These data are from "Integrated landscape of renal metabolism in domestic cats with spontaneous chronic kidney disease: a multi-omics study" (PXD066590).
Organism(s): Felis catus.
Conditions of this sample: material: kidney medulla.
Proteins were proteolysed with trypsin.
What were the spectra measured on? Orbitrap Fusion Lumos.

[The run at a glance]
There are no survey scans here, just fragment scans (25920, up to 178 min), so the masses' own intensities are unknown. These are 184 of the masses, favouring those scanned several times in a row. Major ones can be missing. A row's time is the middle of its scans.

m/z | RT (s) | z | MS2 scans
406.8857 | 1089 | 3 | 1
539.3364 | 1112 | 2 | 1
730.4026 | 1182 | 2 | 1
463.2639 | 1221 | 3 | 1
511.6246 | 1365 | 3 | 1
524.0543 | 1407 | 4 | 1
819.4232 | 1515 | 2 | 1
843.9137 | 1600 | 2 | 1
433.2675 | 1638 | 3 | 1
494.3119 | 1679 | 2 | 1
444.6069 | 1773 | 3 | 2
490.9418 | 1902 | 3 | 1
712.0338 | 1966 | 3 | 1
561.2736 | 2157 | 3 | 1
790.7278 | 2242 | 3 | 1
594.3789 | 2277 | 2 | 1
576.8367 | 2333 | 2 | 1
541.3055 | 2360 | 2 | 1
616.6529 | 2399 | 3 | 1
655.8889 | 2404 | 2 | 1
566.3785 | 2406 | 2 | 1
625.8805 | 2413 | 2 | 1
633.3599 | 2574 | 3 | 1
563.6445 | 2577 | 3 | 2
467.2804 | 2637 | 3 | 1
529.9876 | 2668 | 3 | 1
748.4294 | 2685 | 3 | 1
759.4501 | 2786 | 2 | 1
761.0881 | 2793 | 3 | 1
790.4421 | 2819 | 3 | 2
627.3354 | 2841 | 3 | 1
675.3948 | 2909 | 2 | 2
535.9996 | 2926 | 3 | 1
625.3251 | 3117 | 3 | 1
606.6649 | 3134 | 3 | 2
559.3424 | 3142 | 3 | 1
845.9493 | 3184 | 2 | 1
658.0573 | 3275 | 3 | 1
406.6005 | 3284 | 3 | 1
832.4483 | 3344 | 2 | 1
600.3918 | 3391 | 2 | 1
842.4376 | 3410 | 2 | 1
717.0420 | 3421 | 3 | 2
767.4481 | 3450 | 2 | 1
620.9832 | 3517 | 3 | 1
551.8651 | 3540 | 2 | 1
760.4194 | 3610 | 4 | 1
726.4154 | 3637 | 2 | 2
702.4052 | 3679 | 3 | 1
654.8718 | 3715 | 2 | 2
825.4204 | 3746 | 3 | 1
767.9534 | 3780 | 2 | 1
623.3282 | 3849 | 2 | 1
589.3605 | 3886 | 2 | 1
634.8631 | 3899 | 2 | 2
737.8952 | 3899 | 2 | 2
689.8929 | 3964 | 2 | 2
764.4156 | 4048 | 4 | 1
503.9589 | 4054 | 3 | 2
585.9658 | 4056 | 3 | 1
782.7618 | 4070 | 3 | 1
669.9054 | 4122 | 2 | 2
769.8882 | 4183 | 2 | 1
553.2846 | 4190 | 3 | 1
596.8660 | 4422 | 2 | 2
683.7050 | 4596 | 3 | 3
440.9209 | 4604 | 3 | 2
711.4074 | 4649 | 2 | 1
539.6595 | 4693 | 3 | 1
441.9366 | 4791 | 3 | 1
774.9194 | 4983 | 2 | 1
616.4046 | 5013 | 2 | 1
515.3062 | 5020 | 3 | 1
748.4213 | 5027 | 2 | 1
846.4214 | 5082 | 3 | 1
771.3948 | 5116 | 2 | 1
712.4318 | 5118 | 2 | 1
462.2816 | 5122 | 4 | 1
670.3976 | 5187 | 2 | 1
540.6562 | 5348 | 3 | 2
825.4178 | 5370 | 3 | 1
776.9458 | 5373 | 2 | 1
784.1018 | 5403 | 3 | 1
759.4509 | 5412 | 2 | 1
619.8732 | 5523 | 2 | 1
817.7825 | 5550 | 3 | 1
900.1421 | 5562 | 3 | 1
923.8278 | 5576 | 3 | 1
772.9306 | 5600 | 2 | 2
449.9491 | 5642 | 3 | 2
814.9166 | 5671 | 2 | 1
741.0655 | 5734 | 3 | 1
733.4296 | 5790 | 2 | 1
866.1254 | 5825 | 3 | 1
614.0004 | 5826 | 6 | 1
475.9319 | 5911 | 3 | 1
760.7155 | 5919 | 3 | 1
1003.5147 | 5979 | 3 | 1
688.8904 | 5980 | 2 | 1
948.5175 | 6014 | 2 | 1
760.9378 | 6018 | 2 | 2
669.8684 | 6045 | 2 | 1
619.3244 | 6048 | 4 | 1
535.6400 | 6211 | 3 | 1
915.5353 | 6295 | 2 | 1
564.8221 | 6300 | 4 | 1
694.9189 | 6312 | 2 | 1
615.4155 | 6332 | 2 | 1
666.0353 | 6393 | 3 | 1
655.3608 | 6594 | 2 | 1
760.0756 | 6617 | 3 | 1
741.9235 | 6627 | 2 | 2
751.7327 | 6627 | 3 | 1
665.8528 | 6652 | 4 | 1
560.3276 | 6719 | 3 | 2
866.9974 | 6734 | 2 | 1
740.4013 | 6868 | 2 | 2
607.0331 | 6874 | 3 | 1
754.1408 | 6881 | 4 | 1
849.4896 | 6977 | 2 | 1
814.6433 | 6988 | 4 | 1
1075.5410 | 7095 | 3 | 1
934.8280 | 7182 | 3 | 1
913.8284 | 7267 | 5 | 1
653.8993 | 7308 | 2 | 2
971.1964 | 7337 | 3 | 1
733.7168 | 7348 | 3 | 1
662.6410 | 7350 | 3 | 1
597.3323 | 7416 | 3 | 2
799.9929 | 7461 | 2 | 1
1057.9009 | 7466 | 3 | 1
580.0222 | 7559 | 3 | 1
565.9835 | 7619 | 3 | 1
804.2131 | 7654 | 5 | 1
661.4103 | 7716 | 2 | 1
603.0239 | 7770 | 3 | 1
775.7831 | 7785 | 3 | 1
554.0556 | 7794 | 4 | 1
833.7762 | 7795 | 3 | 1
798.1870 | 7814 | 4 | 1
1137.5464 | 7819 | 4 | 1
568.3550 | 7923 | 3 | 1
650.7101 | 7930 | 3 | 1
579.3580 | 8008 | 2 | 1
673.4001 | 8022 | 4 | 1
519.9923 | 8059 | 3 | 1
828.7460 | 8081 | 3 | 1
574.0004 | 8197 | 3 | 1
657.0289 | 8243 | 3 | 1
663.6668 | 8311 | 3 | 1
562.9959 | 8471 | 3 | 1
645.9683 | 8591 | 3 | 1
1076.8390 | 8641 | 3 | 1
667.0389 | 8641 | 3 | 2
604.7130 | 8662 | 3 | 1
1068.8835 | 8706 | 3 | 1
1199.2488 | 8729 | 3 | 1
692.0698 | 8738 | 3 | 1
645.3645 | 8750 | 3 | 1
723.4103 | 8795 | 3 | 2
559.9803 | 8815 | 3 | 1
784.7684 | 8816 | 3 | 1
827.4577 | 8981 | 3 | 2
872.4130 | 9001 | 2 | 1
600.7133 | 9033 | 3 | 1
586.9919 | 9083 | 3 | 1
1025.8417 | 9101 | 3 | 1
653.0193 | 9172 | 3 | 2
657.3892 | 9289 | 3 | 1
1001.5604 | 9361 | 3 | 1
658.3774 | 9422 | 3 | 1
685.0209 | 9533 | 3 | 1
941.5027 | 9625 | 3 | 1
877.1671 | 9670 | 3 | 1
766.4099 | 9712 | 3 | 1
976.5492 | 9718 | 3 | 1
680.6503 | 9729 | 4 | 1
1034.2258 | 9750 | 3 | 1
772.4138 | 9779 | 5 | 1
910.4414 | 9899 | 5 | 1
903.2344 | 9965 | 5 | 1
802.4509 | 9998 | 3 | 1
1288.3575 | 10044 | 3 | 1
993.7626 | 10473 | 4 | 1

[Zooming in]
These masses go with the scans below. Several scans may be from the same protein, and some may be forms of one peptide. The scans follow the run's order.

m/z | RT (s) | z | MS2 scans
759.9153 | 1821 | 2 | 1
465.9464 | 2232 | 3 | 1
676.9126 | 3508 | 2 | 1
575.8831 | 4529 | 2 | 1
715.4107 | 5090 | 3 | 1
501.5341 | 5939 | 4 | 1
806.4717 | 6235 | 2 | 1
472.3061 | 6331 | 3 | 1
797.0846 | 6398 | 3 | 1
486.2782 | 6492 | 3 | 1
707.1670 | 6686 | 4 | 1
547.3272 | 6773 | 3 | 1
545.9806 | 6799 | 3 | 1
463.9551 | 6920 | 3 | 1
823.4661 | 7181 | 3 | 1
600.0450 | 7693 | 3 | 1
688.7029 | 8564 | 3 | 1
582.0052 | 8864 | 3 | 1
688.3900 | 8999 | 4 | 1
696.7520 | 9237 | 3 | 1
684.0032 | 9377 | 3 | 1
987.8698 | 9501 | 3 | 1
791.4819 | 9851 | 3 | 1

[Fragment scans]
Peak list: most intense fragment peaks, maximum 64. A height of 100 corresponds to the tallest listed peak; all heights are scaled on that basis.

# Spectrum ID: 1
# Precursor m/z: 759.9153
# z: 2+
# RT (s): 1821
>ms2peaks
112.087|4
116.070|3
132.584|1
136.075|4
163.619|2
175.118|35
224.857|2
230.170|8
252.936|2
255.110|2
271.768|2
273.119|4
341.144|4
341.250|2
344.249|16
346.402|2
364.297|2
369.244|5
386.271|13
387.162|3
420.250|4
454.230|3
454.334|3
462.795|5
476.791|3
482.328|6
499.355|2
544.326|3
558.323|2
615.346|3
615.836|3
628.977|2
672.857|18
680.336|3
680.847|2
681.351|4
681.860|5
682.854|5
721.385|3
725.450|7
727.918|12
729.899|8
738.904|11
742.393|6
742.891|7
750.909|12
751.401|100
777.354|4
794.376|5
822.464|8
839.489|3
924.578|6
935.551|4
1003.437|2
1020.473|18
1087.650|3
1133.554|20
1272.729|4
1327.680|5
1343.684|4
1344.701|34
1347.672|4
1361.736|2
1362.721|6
Leading candidate: [+229.1629]-RLPENLYNDR - 99%
Source protein: Cytochrome b-c1 complex subunit 7 (UQCRB, A0ABI7YQP3)
Peak assignments: 751.40 (parent-NH3²⁺) | 175.12 (y1) | 1344.70 (b9) | 1133.55 (y9) | 1020.47 (y8) | 672.86 (b9²⁺) | 386.27 (b1) | 750.91 (parent-H2O²⁺) | 230.17 (intact tag) | 822.46 (b5-NH3) | 725.45 (b4) | 482.33 (b2-NH3) | 794.38 (y6) | 1327.68 (b9-NH3) | 935.55 (b6-NH3) | 341.14 (int PEN) | 136.08 (imm(Y)) | 112.09 (imm(R-NH3)) | 273.12 (y2-NH3) | 420.25 (b5²⁺) | 777.35 (y6-NH3) | 476.79 (b6²⁺) | 839.49 (b5) | 680.34 (y5) | 387.16 (y3-NH3) | 454.23 (int LPEN) | 615.35 (b8²⁺) | 558.32 (b7²⁺) | 1003.44 (y8-NH3) | 499.36 (b2)

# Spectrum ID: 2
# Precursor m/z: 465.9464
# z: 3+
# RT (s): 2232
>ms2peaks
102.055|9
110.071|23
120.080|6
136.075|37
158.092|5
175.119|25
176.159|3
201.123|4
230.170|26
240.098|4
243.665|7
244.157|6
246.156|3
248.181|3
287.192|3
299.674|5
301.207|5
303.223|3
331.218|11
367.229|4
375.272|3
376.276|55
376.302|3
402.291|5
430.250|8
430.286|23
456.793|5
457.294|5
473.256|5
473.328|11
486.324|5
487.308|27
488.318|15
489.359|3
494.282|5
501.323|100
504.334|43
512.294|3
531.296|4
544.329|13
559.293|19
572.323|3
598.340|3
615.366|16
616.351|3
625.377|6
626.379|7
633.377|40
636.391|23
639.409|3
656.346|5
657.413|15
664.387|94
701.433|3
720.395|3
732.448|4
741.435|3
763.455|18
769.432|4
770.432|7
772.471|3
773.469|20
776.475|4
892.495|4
Leading candidate: [+229.1629]-TVAYVEQK[+229.1629] - 99%
Source protein: Protein disulfide-isomerase (PDIA3, A0ABI8ACP4)
Peak assignments: 501.32 (b3) | 664.39 (b4) | 376.28 (y1) | 504.33 (y2) | 633.38 (y3) | 136.08 (imm(Y)) | 487.31 (y2-NH3) | 230.17 (intact tag) | 636.39 (a4) | 430.29 (b2) | 763.46 (b5) | 615.37 (y3-H2O) | 473.33 (a3) | 331.22 (b1) | 102.06 (imm(E)) | 244.16 (y2-NH3²⁺) | 402.29 (a2) | 486.32 (y2-H2O) | 732.45 (y4) | 892.50 (b6) | 616.35 (y3-NH3) | 303.22 (a1)

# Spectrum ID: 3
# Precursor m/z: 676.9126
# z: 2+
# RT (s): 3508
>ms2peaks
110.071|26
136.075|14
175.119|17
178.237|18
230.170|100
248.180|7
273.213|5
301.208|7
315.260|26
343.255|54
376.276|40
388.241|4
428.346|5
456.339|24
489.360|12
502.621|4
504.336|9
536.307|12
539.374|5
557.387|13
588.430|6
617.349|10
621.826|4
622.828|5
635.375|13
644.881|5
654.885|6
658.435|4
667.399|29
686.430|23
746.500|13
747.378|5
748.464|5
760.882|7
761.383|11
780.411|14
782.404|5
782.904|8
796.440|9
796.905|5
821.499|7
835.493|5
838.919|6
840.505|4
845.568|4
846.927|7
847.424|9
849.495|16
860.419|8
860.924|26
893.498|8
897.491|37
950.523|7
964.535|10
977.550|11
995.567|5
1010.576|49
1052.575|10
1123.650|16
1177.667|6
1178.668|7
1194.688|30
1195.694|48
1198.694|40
Leading candidate: [+229.1629]-IITEYQK[+229.1629] - 98%
Source protein: AFP-like domain-containing protein (NANS, A0ABI7WSV0)
Peak assignments: 230.17 (intact tag) | 343.26 (b1) | 1010.58 (y6) | 376.28 (y1) | 897.49 (y5) | 667.40 (y3) | 315.26 (a1) | 456.34 (b2) | 686.43 (b4) | 849.50 (b5) | 136.08 (imm(Y)) | 557.39 (b3) | 977.55 (b6) | 796.44 (y4) | 504.34 (y2) | 821.50 (a5) | 539.37 (b3-H2O) | 428.35 (a2) | 658.44 (a4)

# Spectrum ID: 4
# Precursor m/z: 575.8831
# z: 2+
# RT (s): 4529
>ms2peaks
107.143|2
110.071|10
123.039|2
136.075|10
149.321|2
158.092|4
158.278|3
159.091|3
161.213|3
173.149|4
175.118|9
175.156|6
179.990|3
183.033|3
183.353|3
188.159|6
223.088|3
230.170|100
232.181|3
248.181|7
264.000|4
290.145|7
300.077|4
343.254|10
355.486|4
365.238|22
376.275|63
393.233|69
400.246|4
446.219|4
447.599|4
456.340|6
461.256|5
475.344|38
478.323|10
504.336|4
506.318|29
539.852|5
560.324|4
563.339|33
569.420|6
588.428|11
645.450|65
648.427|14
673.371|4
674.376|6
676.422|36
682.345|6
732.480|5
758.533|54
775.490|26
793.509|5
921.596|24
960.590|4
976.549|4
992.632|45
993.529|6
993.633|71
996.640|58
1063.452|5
Leading candidate: unassigned

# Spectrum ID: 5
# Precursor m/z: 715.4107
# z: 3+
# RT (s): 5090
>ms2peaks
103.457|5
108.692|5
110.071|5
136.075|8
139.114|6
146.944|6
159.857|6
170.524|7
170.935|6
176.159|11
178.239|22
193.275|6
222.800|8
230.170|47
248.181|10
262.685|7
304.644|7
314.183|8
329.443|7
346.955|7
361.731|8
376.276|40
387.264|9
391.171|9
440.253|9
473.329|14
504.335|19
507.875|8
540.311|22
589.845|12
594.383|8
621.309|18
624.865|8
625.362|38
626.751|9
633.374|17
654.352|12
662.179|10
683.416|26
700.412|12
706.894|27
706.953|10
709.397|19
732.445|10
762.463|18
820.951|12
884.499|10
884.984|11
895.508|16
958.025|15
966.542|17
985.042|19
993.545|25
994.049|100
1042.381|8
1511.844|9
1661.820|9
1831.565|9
Relative to scan 2, the neutral mass is about 748.39 Da heavier. Shared peaks include scan 2's y1, y2, y3 and y4. Moved by the same mass: scan 2's b5 to 1511.84 (b9 here).
Leading candidate: [+229.1629]-FEDK[+229.1629]TVAYVEQK[+229.1629] - 99%
Source protein: Protein disulfide-isomerase (PDIA3, A0ABI8ACP4)
Peak assignments: 230.17 (intact tag) | 376.28 (y1) | 625.36 (b7²⁺) | 706.89 (b8²⁺) | 540.31 (b5²⁺) | 504.34 (y2) | 621.31 (b3) | 762.46 (y9²⁺) | 966.54 (y6) | 633.37 (y3) | 895.51 (y5) | 820.95 (b10²⁺) | 589.85 (b6²⁺) | 884.98 (b11²⁺) | 732.45 (y4) | 884.50 (y11²⁺) | 1511.84 (b9) | 136.08 (imm(Y))

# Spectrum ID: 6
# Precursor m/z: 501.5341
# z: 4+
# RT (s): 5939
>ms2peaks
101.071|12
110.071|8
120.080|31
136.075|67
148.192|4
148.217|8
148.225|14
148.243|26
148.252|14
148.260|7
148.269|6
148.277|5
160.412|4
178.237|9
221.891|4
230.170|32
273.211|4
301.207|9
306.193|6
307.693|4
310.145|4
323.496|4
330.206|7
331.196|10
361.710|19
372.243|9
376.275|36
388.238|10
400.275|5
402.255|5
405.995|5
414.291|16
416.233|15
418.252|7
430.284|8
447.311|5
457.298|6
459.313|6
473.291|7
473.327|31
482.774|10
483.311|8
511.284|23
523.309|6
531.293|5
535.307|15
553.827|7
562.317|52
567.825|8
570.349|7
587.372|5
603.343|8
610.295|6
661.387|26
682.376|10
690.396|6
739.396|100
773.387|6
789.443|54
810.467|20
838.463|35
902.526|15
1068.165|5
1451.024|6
Leading candidate: [+229.1629]-LNHQLEGLAFQM[+15.9949]K[+229.1629] - 99%
Source protein: Apolipoprotein A-IV (APOA4, M3W955)
Peak assignments: 376.28 (y1) | 230.17 (intact tag) | 120.08 (imm(F)) | 511.28 (b7²⁺) | 361.71 (b4²⁺) | 101.07 (imm(Q)) | 482.77 (b6²⁺) | 567.83 (b8²⁺) | 110.07 (imm(H)) | 603.34 (b9²⁺) | 418.25 (b5²⁺) | 523.31 (y2) | 457.30 (b2) | 459.31 (y2-CH4SO) | 587.37 (y3-CH4SO)

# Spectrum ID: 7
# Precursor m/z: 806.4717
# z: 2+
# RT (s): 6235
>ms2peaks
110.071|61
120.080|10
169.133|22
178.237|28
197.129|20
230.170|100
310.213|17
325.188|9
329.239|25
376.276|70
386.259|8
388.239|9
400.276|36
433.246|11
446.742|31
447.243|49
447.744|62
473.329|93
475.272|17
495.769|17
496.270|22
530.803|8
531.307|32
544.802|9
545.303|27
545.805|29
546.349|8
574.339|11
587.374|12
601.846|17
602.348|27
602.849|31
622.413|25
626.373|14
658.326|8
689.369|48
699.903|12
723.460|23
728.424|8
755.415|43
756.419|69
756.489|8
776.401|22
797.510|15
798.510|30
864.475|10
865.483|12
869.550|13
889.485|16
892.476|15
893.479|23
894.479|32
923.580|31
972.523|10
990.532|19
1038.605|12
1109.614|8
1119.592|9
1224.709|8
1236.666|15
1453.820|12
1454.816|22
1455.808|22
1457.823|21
Leading candidate: [+229.1629]-SASVDSLTFVK[+229.1629] - 99%
Source protein: Choline/carnitine acyltransferase domain-containing protein (CRAT, A0ABI7XV32)
Peak assignments: 230.17 (intact tag) | 376.28 (y1) | 689.37 (b5) | 923.58 (y6) | 622.41 (y3) | 723.46 (y4) | 776.40 (b6) | 990.53 (b8) | 475.27 (b3) | 889.49 (b7) | 1236.67 (b10) | 1038.61 (y7) | 574.34 (b4) | 972.52 (b8-H2O) | 120.08 (imm(F)) | 1119.59 (b9-H2O) | 388.24 (b2) | 1224.71 (y9) | 546.35 (a4)

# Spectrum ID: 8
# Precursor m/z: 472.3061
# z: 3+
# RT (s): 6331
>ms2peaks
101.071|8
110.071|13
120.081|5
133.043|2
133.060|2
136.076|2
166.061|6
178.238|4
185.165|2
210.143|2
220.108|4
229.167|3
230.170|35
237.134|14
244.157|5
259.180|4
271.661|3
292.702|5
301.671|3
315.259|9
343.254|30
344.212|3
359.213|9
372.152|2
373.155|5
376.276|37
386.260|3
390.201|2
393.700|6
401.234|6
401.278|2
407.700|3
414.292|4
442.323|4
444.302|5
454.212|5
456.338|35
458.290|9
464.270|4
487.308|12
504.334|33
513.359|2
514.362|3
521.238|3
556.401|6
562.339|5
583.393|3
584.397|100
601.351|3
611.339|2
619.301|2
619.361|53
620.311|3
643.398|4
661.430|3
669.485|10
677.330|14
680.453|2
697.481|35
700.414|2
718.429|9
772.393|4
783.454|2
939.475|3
Leading candidate: [+229.1629]-IIQIVDQK[+229.1629] - 99%
Source protein: Acid ceramidase (ASAH1, A0ABI7WUS1)
Peak assignments: 584.40 (b3) | 619.36 (y3) | 376.28 (y1) | 456.34 (b2) | 697.48 (b4) | 230.17 (intact tag) | 504.33 (y2) | 343.25 (b1) | 487.31 (y2-NH3) | 669.49 (a4) | 315.26 (a1) | 718.43 (y4) | 101.07 (imm(Q)) | 556.40 (a3) | 244.16 (y2-NH3²⁺) | 601.35 (y3-H2O) | 301.67 (y3-NH3²⁺) | 700.41 (y4-H2O) | 680.45 (b4-NH3)

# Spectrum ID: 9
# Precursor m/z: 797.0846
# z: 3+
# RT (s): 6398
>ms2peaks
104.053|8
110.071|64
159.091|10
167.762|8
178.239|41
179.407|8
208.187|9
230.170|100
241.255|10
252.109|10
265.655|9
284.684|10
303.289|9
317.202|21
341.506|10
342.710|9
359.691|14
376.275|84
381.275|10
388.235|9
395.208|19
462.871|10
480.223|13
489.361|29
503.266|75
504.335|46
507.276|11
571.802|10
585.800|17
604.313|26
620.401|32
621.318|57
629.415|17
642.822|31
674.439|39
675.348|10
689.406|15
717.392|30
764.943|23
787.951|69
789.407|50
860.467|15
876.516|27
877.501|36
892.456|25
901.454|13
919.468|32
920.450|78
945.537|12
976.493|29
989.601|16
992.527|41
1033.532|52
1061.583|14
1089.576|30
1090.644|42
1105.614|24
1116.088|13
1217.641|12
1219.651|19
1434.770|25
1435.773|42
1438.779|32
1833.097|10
Leading candidate: [+229.1629]-YNNPAMLHNIDQEMLK[+229.1629] - 99%
Source protein: COP9 signalosome complex subunit 3 (COPS3, A0ABI7Y860)
Peak assignments: 230.17 (intact tag) | 376.28 (y1) | 920.45 (b6) | 110.07 (imm(H)) | 621.32 (b3) | 1033.53 (b7) | 789.41 (b5) | 992.53 (y6) | 877.50 (y5) | 620.40 (y3) | 642.82 (b9²⁺) | 489.36 (y2) | 892.46 (a6) | 1105.61 (y7) | 1219.65 (y8) | 585.80 (b8²⁺) | 860.47 (y5-NH3) | 480.22 (int HNID) | 507.28 (b2) | 104.05 (imm(M))

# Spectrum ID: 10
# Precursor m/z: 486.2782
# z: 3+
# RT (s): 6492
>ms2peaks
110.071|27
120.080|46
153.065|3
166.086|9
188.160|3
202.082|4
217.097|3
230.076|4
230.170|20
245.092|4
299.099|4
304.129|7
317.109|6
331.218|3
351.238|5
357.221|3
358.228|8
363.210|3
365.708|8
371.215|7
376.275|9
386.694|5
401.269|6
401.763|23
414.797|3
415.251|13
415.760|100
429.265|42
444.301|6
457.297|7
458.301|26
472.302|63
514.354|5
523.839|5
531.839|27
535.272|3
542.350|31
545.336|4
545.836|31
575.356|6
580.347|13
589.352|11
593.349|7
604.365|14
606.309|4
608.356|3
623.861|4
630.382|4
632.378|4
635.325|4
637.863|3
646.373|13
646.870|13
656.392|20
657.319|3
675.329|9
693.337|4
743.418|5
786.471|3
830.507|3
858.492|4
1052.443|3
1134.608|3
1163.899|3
Leading candidate: [+229.1629]-K[+229.1629]NELFSNF - 99%
Source protein: Na(+)/H(+) exchange regulatory cofactor NHE-RF (SLC9A3R1, A0ABI8AF27)
Peak assignments: 415.76 (b3²⁺) | 472.30 (b4²⁺) | 120.08 (imm(F)) | 545.84 (b5²⁺) | 230.17 (intact tag) | 646.87 (b7²⁺+i) | 580.35 (b6-H2O²⁺) | 646.37 (b7²⁺) | 589.35 (b6²⁺) | 166.09 (y1) | 351.24 (b2²⁺) | 830.51 (b3) | 637.86 (b7-NH3²⁺)

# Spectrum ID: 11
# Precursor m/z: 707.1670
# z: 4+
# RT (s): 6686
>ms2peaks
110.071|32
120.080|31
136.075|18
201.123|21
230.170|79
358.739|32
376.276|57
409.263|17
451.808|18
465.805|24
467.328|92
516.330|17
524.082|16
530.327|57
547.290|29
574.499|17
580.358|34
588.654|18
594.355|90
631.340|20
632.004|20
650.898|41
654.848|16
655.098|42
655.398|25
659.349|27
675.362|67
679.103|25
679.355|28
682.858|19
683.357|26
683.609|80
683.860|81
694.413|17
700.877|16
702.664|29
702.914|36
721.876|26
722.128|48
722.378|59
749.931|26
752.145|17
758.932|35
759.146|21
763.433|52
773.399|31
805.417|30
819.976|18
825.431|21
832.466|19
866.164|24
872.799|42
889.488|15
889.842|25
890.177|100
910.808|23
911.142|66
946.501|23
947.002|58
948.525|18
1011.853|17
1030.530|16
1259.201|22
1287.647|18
Leading candidate: [+229.1629]-K[+229.1629]ETLEQLSEFNDSLK[+229.1629]K[+229.1629] - 99%
Source protein: Beta-catenin-interacting ICAT domain-containing protein (LZIC, A0ABI8A655)
Peak assignments: 467.33 (y4²⁺) | 594.36 (b6²⁺) | 230.17 (intact tag) | 947.00 (b12²⁺) | 530.33 (b5²⁺) | 376.28 (y1) | 763.43 (y9²⁺) | 650.90 (b7²⁺) | 702.91 (parent-NH3⁴⁺) | 758.93 (b9²⁺) | 358.74 (b2²⁺) | 120.08 (imm(F)) | 702.66 (parent-H2O⁴⁺) | 749.93 (b9-H2O²⁺) | 655.40 (y7²⁺) | 465.81 (b4²⁺) | 832.47 (b10²⁺) | 819.98 (y10²⁺) | 948.53 (y12²⁺) | 694.41 (b8²⁺) | 516.33 (y5-NH3²⁺) | 409.26 (b3²⁺) | 889.49 (b11²⁺)

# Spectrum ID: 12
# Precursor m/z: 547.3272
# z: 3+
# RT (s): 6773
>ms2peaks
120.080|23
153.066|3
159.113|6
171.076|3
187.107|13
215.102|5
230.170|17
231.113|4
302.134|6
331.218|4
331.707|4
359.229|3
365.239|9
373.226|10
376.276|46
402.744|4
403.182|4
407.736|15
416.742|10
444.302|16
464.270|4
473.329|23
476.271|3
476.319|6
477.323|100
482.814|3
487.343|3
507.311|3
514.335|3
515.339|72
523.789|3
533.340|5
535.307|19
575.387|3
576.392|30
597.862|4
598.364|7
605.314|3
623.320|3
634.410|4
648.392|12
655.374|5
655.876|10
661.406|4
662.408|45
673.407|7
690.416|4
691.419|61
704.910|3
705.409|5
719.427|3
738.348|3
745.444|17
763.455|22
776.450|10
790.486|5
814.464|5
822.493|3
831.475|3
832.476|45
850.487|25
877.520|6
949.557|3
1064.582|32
Leading candidate: [+229.1629]-TLAFTSVDVTK[+229.1629] - 99%
Source protein: Thioesterase domain-containing protein (ACOT13, A0ABI7ZDU6)
Peak assignments: 477.32 (y2) | 515.34 (b3) | 691.42 (y4) | 376.28 (y1) | 662.41 (b4) | 832.48 (b6-H2O) | 1064.58 (b8) | 576.39 (y3) | 850.49 (b6) | 120.08 (imm(F)) | 763.46 (b5) | 230.17 (intact tag) | 745.44 (b5-H2O) | 444.30 (b2) | 187.11 (int SV) | 673.41 (y4-H2O) | 877.52 (y6) | 159.11 (int SV-CO) | 302.13 (int SVD) | 215.10 (int VD) | 790.49 (y5) | 634.41 (a4) | 331.22 (b1) | 403.18 (int TSVD) | 822.49 (a6) | 949.56 (b7) | 487.34 (a3)

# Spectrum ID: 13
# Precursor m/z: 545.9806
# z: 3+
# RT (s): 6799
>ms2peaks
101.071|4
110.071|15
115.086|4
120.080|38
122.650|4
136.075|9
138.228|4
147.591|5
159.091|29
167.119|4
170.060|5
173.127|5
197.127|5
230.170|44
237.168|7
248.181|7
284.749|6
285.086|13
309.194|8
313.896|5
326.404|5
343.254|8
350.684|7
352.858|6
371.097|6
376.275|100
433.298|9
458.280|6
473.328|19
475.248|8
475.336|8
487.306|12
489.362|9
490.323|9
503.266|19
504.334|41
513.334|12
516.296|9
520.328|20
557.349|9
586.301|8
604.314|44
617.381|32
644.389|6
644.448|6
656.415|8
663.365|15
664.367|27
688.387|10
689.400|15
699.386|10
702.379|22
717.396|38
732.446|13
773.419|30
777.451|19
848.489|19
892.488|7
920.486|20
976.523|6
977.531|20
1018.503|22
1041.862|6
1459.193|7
Leading candidate: [+229.1629]-NMINAFVPSGK[+229.1629] - 98%
Source protein: Acid ceramidase (ASAH1, A0ABI7WUS1)
Peak assignments: 376.28 (y1) | 230.17 (intact tag) | 120.08 (imm(F)) | 617.38 (y4) | 773.42 (b5) | 702.38 (b4) | 920.49 (b6) | 520.33 (y3) | 433.30 (y2) | 309.19 (y4²⁺) | 475.25 (b2) | 892.49 (a6)
Probably mixed in: [+229.1629]-SADTLWDIQK[+229.1629], 3+, precursor 545.64. Ions: 503.27 (b3) | 504.33 (y2) | 604.31 (b4) | 717.40 (b5) | 732.45 (y4) | 1018.50 (b7)

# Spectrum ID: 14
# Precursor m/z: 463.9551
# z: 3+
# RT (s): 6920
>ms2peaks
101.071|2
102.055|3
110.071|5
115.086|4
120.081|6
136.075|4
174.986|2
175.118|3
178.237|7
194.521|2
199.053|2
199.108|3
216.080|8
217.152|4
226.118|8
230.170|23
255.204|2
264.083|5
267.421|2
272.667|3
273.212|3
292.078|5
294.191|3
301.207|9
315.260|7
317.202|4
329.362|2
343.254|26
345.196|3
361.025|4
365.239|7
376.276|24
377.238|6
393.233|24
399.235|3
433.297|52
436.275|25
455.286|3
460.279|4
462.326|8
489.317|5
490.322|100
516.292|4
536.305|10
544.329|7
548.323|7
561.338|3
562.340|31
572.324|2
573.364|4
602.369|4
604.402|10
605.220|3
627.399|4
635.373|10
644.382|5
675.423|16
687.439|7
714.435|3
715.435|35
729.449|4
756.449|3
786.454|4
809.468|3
Leading candidate: [+229.1629]-LFPQLEGK[+229.1629] - 99%
Source protein: All-trans-retinol 13,14-reductase (RETSAT, A0ABI7W0M5)
Peak assignments: 490.32 (b2) | 433.30 (y2) | 715.44 (b4) | 562.34 (y3) | 343.25 (b1) | 376.28 (y1) | 230.17 (intact tag) | 675.42 (y4) | 226.12 (int PQ) | 462.33 (a2) | 544.33 (y3-H2O) | 315.26 (a1) | 687.44 (a4) | 120.08 (imm(F)) | 217.15 (y2²⁺) | 786.45 (y5-NH3) | 102.06 (imm(E)) | 272.67 (y3-H2O²⁺) | 101.07 (imm(Q))

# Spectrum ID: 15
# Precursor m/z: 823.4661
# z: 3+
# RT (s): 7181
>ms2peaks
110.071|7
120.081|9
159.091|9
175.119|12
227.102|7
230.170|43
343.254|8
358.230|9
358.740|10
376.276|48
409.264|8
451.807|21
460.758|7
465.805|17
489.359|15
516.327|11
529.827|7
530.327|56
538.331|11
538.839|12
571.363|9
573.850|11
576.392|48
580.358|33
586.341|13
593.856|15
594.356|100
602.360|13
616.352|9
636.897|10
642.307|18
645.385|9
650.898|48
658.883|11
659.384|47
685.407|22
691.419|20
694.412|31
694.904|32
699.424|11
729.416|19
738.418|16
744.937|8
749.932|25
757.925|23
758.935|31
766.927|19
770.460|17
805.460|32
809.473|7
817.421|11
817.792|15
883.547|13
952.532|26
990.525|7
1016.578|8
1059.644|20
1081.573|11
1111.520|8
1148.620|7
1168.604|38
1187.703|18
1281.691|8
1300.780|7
Relative to scan 11, this peptide measures about 357.26 Da lighter. The peaks in common include that scan's b3²⁺, b4²⁺, b5²⁺, b6²⁺, b7²⁺, b8²⁺, b9²⁺ and y1.
Leading candidate: [+229.1629]-K[+229.1629]ETLEQLSEFNDSLK[+229.1629] - 99%
Source protein: Beta-catenin-interacting ICAT domain-containing protein (LZIC, A0ABI8A655)
Peak assignments: 594.36 (b6²⁺) | 530.33 (b5²⁺) | 376.28 (y1) | 650.90 (b7²⁺) | 576.39 (y3) | 230.17 (intact tag) | 1168.60 (y8) | 805.46 (y5) | 758.94 (b9²⁺) | 694.41 (b8²⁺) | 952.53 (y6) | 749.93 (b9-H2O²⁺) | 685.41 (b8-H2O²⁺) | 1059.64 (b5) | 691.42 (y4) | 1187.70 (b6) | 465.81 (b4²⁺) | 817.79 (parent-NH3³⁺) | 489.36 (y2) | 1081.57 (y7) | 358.74 (b2²⁺) | 120.08 (imm(F)) | 1281.69 (y9) | 409.26 (b3²⁺) | 1300.78 (b7) | 990.53 (b13²⁺)

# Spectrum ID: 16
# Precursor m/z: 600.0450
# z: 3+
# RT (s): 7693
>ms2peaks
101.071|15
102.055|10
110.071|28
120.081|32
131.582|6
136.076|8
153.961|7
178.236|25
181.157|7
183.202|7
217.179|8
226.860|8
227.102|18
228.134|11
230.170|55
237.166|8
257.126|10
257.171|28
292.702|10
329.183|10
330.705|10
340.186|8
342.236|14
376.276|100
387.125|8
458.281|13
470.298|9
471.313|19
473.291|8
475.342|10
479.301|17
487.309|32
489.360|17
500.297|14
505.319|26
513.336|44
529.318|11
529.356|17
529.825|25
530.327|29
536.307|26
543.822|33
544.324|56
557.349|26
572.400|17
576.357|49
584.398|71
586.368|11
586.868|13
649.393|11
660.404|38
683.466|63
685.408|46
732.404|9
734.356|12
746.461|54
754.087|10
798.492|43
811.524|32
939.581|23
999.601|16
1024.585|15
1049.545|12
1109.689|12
Leading candidate: [+229.1629]-QLLVQQLGLAEK[+229.1629] - 99%
Source protein: Rho guanine nucleotide exchange factor 12 (ARHGEF12, M3X136)
Peak assignments: 376.28 (y1) | 584.40 (b3) | 683.47 (b4) | 230.17 (intact tag) | 746.46 (y5) | 576.36 (y3) | 811.52 (b5) | 487.31 (y2-H2O) | 505.32 (y2) | 939.58 (b6) | 471.31 (b2) | 101.07 (imm(Q)) | 1109.69 (b8) | 102.06 (imm(E))

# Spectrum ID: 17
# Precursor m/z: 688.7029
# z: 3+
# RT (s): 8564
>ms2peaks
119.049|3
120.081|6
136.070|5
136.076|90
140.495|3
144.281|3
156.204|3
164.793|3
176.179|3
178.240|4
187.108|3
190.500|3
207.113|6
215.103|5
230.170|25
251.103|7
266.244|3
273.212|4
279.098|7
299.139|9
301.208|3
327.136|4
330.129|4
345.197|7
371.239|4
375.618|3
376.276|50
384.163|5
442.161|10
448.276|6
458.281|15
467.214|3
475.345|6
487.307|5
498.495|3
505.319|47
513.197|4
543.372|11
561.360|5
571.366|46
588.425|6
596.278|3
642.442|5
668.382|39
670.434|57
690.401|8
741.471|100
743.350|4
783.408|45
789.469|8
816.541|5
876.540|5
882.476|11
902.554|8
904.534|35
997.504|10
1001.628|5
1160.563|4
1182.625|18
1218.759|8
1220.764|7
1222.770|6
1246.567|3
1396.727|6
Leading candidate: [+229.1629]-DLLVAYYDVDYEK[+229.1629] - 99%
Source protein: Protein disulfide-isomerase (PDIA3, A0ABI8ACP4)
Peak assignments: 741.47 (b5) | 136.08 (imm(Y)) | 670.43 (b4) | 376.28 (y1) | 505.32 (y2) | 571.37 (b3) | 783.41 (y4) | 668.38 (y3) | 904.53 (b6) | 230.17 (intact tag) | 1182.63 (b8) | 458.28 (b2) | 882.48 (y5) | 543.37 (a3) | 442.16 (int YYD) | 997.50 (y6) | 299.14 (int YY-CO) | 279.10 (int YD) | 251.10 (int YD-CO) | 345.20 (b1) | 1396.73 (b10) | 876.54 (a6) | 487.31 (y2-H2O) | 215.10 (int DV) | 642.44 (a4) | 1160.56 (y7) | 327.14 (int YY) | 513.20 (int AYYD) | 330.13 (int DVD) | 187.11 (int DV-CO)

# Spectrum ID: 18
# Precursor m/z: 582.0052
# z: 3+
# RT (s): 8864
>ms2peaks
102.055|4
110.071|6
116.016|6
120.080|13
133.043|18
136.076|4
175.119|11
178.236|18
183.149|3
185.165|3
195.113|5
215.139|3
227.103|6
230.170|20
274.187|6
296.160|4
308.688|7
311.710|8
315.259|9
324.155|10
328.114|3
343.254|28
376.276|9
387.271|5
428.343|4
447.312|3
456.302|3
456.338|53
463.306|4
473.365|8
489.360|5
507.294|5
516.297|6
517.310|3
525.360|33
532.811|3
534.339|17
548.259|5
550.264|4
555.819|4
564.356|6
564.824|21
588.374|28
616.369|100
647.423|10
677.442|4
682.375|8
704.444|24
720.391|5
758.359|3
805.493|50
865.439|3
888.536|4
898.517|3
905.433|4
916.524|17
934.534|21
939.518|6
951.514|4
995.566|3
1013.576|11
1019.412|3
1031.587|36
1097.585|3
Leading candidate: [+229.1629]-LLC[+57.0215]PPETGLFLVR - 99%
Source protein: Tyrosine-protein kinase (CSK, A0ABI8A1D8)
Peak assignments: 616.37 (b3) | 456.34 (b2) | 805.49 (y7) | 1031.59 (y9) | 343.25 (b1) | 588.37 (a3) | 704.44 (y6) | 934.53 (y8) | 564.82 (y10²⁺) | 230.17 (intact tag) | 133.04 (imm(C(cam))) | 534.34 (y4) | 916.52 (y8-H2O) | 120.08 (imm(F)) | 1013.58 (y9-H2O) | 175.12 (y1) | 647.42 (y5) | 324.16 (int PPE) | 315.26 (a1) | 227.10 (int PE) | 516.30 (y9²⁺) | 939.52 (b6) | 274.19 (y2) | 195.11 (int PP) | 507.29 (y9-H2O²⁺) | 387.27 (y3) | 555.82 (y10-H2O²⁺) | 428.34 (a2) | 102.06 (imm(E)) | 517.31 (y4-NH3) | 1097.59 (b8)

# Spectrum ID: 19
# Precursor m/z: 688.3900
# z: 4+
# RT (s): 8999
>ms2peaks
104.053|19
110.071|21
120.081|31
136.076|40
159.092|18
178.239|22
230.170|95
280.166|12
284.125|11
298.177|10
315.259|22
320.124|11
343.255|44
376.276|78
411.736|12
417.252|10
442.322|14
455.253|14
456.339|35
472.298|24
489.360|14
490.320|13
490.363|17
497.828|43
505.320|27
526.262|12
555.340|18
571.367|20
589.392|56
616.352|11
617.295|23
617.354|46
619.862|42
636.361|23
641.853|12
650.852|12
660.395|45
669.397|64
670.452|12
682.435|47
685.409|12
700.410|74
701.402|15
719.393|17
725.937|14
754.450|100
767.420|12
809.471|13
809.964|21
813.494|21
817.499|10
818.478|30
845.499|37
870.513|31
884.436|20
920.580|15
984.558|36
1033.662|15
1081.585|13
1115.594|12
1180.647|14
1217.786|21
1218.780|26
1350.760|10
Leading candidate: [+229.1629]-LEVELGNMQGLVEDFK[+229.1629]NK[+229.1629] - 99%
Source protein: Keratin, type II cytoskeletal 8 (KRT8, A0ABI8AMH6) (or a close relative)
Peak assignments: 754.45 (y9²⁺) | 230.17 (intact tag) | 376.28 (y1) | 700.41 (b4) | 669.40 (y7²⁺) | 660.40 (y7-H2O²⁺) | 343.26 (b1) | 497.83 (y4²⁺) | 619.86 (y6²⁺) | 984.56 (b7) | 120.08 (imm(F)) | 870.51 (b6) | 818.48 (y10²⁺) | 472.30 (b2) | 315.26 (a1) | 813.49 (b5) | 809.96 (y10-NH3²⁺) | 571.37 (b3) | 104.05 (imm(M)) | 555.34 (y5²⁺) | 725.94 (y8²⁺) | 1081.59 (y15-H2O²⁺) | 809.47 (y10-H2O²⁺) | 490.32 (y2) | 1115.59 (b8)

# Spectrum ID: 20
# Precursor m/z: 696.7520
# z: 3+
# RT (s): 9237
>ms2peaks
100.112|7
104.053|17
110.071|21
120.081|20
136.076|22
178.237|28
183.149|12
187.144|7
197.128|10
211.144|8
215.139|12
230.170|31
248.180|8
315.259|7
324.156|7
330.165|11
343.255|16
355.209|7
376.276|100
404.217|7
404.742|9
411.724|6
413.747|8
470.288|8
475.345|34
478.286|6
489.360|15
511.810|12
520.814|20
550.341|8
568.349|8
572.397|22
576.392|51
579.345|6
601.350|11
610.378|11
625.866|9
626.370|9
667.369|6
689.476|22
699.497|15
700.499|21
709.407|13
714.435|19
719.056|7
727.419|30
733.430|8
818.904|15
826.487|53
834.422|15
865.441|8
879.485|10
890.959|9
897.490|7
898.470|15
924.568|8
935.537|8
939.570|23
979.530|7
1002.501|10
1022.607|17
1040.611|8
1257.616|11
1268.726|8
Leading candidate: [+229.1629]-IPEGTVLTLDMLTVK[+229.1629] - 99%
Source protein: AFP-like domain-containing protein (NANS, A0ABI7WSV0)
Peak assignments: 376.28 (y1) | 826.49 (b6) | 576.39 (y3) | 475.35 (y2) | 230.17 (intact tag) | 727.42 (b5) | 939.57 (b7) | 689.48 (y4) | 104.05 (imm(M)) | 1022.61 (b8-H2O) | 343.26 (b1) | 709.41 (b5-H2O) | 215.14 (int LT) | 330.17 (int TLD) | 197.13 (int LT-H2O) | 626.37 (b4) | 1268.73 (b10) | 1040.61 (b8) | 935.54 (y6) | 315.26 (a1) | 187.14 (int LT-CO)

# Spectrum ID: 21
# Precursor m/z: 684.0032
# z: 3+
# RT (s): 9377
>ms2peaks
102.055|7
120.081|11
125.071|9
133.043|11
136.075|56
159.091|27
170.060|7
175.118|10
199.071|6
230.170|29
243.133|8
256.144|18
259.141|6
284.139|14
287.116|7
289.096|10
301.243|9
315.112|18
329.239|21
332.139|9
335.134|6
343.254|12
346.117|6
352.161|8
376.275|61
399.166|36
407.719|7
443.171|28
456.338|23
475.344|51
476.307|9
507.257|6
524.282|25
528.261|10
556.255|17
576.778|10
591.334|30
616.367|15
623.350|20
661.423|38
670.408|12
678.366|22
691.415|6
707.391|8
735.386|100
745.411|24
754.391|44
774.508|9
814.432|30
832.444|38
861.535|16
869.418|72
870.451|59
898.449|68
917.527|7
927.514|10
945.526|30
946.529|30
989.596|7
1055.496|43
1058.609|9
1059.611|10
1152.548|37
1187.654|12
Leading candidate: [+229.1629]-VFDSGYPWDMVFTTR - 99%
Source protein: Dimethylaniline monooxygenase [N-oxide-forming] (FMO1, A0ABI7WAA9)
Peak assignments: 735.39 (b5) | 869.42 (y7) | 898.45 (b6) | 870.45 (a6) | 136.08 (imm(Y)) | 754.39 (y6) | 1055.50 (y8) | 1152.55 (y9) | 399.17 (int PWD) | 591.33 (b3) | 230.17 (intact tag) | 159.09 (imm(W)) | 524.28 (y4) | 678.37 (b4) | 329.24 (b1) | 623.35 (y5) | 256.14 (int PW-CO) | 284.14 (int PW) | 120.08 (imm(F)) | 175.12 (y1) | 576.78 (y9²⁺) | 476.31 (b2) | 301.24 (a1) | 707.39 (a5) | 259.14 (y2-NH3) | 507.26 (y4-NH3)

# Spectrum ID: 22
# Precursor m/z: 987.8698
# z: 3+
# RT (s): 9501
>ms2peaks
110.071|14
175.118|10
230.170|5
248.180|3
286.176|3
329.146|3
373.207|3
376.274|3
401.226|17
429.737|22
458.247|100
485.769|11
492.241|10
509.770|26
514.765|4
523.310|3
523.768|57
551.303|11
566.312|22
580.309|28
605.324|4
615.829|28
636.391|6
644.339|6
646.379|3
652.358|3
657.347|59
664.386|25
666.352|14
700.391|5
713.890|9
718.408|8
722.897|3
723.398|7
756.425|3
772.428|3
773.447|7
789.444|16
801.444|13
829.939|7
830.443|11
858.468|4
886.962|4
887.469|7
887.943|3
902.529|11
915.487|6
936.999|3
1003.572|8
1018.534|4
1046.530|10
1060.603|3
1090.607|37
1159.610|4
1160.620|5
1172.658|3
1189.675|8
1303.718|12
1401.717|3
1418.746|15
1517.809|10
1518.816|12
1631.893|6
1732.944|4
Leading candidate: [+229.1629]-YGTLHGGMIATLVDNVSTLALISTER - 99%
Source protein: Thioesterase domain-containing protein (ACOT13, A0ABI7ZDU6)
Peak assignments: 458.25 (b7²⁺) | 657.35 (b11-H2O²⁺) | 523.77 (b8²⁺) | 1090.61 (y10) | 580.31 (b9²⁺) | 615.83 (b10²⁺) | 664.39 (b4) | 429.74 (b6²⁺) | 401.23 (b5²⁺) | 789.44 (y7) | 1418.75 (y13) | 666.35 (b11²⁺) | 110.07 (imm(H)) | 801.44 (b5) | 1518.82 (y14+i) | 1303.72 (y12) | 551.30 (b3) | 830.44 (b14²⁺+i) | 902.53 (y8) | 1046.53 (b8) | 492.24 (y4) | 175.12 (y1) | 1517.81 (y14) | 713.89 (b12-H2O²⁺) | 1189.68 (y11) | 718.41 (y6) | 1003.57 (y9) | 773.45 (a5) | 887.47 (b15²⁺+i) | 829.94 (b14²⁺) | 915.49 (b7) | 636.39 (a4) | 1160.62 (b9+i) | 700.39 (y6-H2O) | 230.17 (intact tag) | 858.47 (b6) | 886.96 (b15²⁺) | 605.32 (y5) | 1018.53 (a8) | 1159.61 (b9) | 514.77 (b8-H2O²⁺) | 373.21 (int STLA) | 286.18 (int IAT) | 652.36 (y12²⁺) | 329.15 (int VDN) | 722.90 (b12²⁺) | 772.43 (b13²⁺) | 1401.72 (y13-NH3) | 646.38 (b4-H2O) | 523.31 (a3) | 1172.66 (y11-NH3)

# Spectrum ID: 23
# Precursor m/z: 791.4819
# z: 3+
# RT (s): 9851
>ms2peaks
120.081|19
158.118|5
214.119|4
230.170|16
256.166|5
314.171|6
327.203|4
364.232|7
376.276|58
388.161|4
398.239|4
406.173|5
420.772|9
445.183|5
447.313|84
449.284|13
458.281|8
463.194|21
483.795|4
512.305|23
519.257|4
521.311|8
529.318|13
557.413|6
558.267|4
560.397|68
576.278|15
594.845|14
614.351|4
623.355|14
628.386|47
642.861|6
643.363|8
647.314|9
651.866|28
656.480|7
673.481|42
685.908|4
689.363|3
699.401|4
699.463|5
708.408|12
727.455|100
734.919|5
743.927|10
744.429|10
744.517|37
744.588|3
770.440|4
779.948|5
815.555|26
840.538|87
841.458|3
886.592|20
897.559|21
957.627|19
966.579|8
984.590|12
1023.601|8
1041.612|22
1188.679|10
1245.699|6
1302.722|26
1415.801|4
Leading candidate: [+229.1629]-LDAVVIGSGFGGLAAAAILAK[+229.1629] - 99%
Source protein: All-trans-retinol 13,14-reductase (RETSAT, A0ABI7W0M5)
Peak assignments: 727.46 (b5) | 840.54 (b6) | 447.31 (y2) | 560.40 (y3) | 376.28 (y1) | 628.39 (b4) | 673.48 (y4) | 744.52 (y5) | 1302.72 (b12) | 815.56 (y6) | 1041.61 (b9) | 897.56 (b7) | 886.59 (y7) | 120.08 (imm(F)) | 957.63 (y8) | 230.17 (intact tag) | 529.32 (b3) | 984.59 (b8) | 1188.68 (b10) | 1023.60 (b9-H2O) | 966.58 (b8-H2O) | 458.28 (b2) | 1245.70 (b11) | 256.17 (int LAA) | 699.46 (a5) | 214.12 (int AAA) | 327.20 (int LAAA) | 1415.80 (b13)

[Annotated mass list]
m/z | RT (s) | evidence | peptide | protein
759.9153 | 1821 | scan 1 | [+229.1629]-RLPENLYNDR | UQCRB
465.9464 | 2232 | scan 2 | [+229.1629]-TVAYVEQK[+229.1629] | PDIA3
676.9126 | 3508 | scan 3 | [+229.1629]-IITEYQK[+229.1629] | NANS
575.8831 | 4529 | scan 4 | unassigned | -
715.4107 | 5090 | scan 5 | [+229.1629]-FEDK[+229.1629]TVAYVEQK[+229.1629] | PDIA3
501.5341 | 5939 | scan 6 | [+229.1629]-LNHQLEGLAFQM[+15.9949]K[+229.1629] | APOA4
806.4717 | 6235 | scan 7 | [+229.1629]-SASVDSLTFVK[+229.1629] | CRAT
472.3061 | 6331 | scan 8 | [+229.1629]-IIQIVDQK[+229.1629] | ASAH1
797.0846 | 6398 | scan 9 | [+229.1629]-YNNPAMLHNIDQEMLK[+229.1629] | COPS3
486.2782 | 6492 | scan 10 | [+229.1629]-K[+229.1629]NELFSNF | SLC9A3R1
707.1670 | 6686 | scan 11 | [+229.1629]-K[+229.1629]ETLEQLSEFNDSLK[+229.1629]K[+229.1629] | LZIC
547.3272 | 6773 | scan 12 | [+229.1629]-TLAFTSVDVTK[+229.1629] | ACOT13
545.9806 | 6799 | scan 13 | [+229.1629]-NMINAFVPSGK[+229.1629] | ASAH1
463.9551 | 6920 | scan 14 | [+229.1629]-LFPQLEGK[+229.1629] | RETSAT
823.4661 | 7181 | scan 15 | [+229.1629]-K[+229.1629]ETLEQLSEFNDSLK[+229.1629] | LZIC
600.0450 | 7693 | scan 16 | [+229.1629]-QLLVQQLGLAEK[+229.1629] | ARHGEF12
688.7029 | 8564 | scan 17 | [+229.1629]-DLLVAYYDVDYEK[+229.1629] | PDIA3
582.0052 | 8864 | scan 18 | [+229.1629]-LLC[+57.0215]PPETGLFLVR | CSK
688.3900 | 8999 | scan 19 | [+229.1629]-LEVELGNMQGLVEDFK[+229.1629]NK[+229.1629] | KRT8 (or a close relative)
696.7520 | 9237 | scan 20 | [+229.1629]-IPEGTVLTLDMLTVK[+229.1629] | NANS
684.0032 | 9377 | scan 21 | [+229.1629]-VFDSGYPWDMVFTTR | FMO1
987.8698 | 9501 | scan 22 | [+229.1629]-YGTLHGGMIATLVDNVSTLALISTER | ACOT13
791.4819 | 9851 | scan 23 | [+229.1629]-LDAVVIGSGFGGLAAAAILAK[+229.1629] | RETSAT

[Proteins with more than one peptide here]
- Scans 2, 5 and 17: 3 peptides of Protein disulfide-isomerase (PDIA3, A0ABI8ACP4). These scans cover residues 215-226 and 259-271 of its 505 residues.
- Scans 3 and 20: 2 peptides of AFP-like domain-containing protein (NANS, A0ABI7WSV0). These scans cover residues 199-205 and 301-315 of its 359 residues.
- Scans 8 and 13: 2 peptides of Acid ceramidase (ASAH1, A0ABI7WUS1). These scans cover residues 116-134 of its 429 residues.
- Scans 11 and 15: 2 peptides of Beta-catenin-interacting ICAT domain-containing protein (LZIC, A0ABI8A655). These scans cover residues 80-95 of its 223 residues.
- Scans 12 and 22: 2 peptides of Thioesterase domain-containing protein (ACOT13, A0ABI7ZDU6). These scans cover residues 52-77 and 112-122 of its 145 residues.
- Scans 14 and 23: 2 peptides of All-trans-retinol 13,14-reductase (RETSAT, A0ABI7W0M5). These scans cover residues 71-91 and 507-514 of its 611 residues.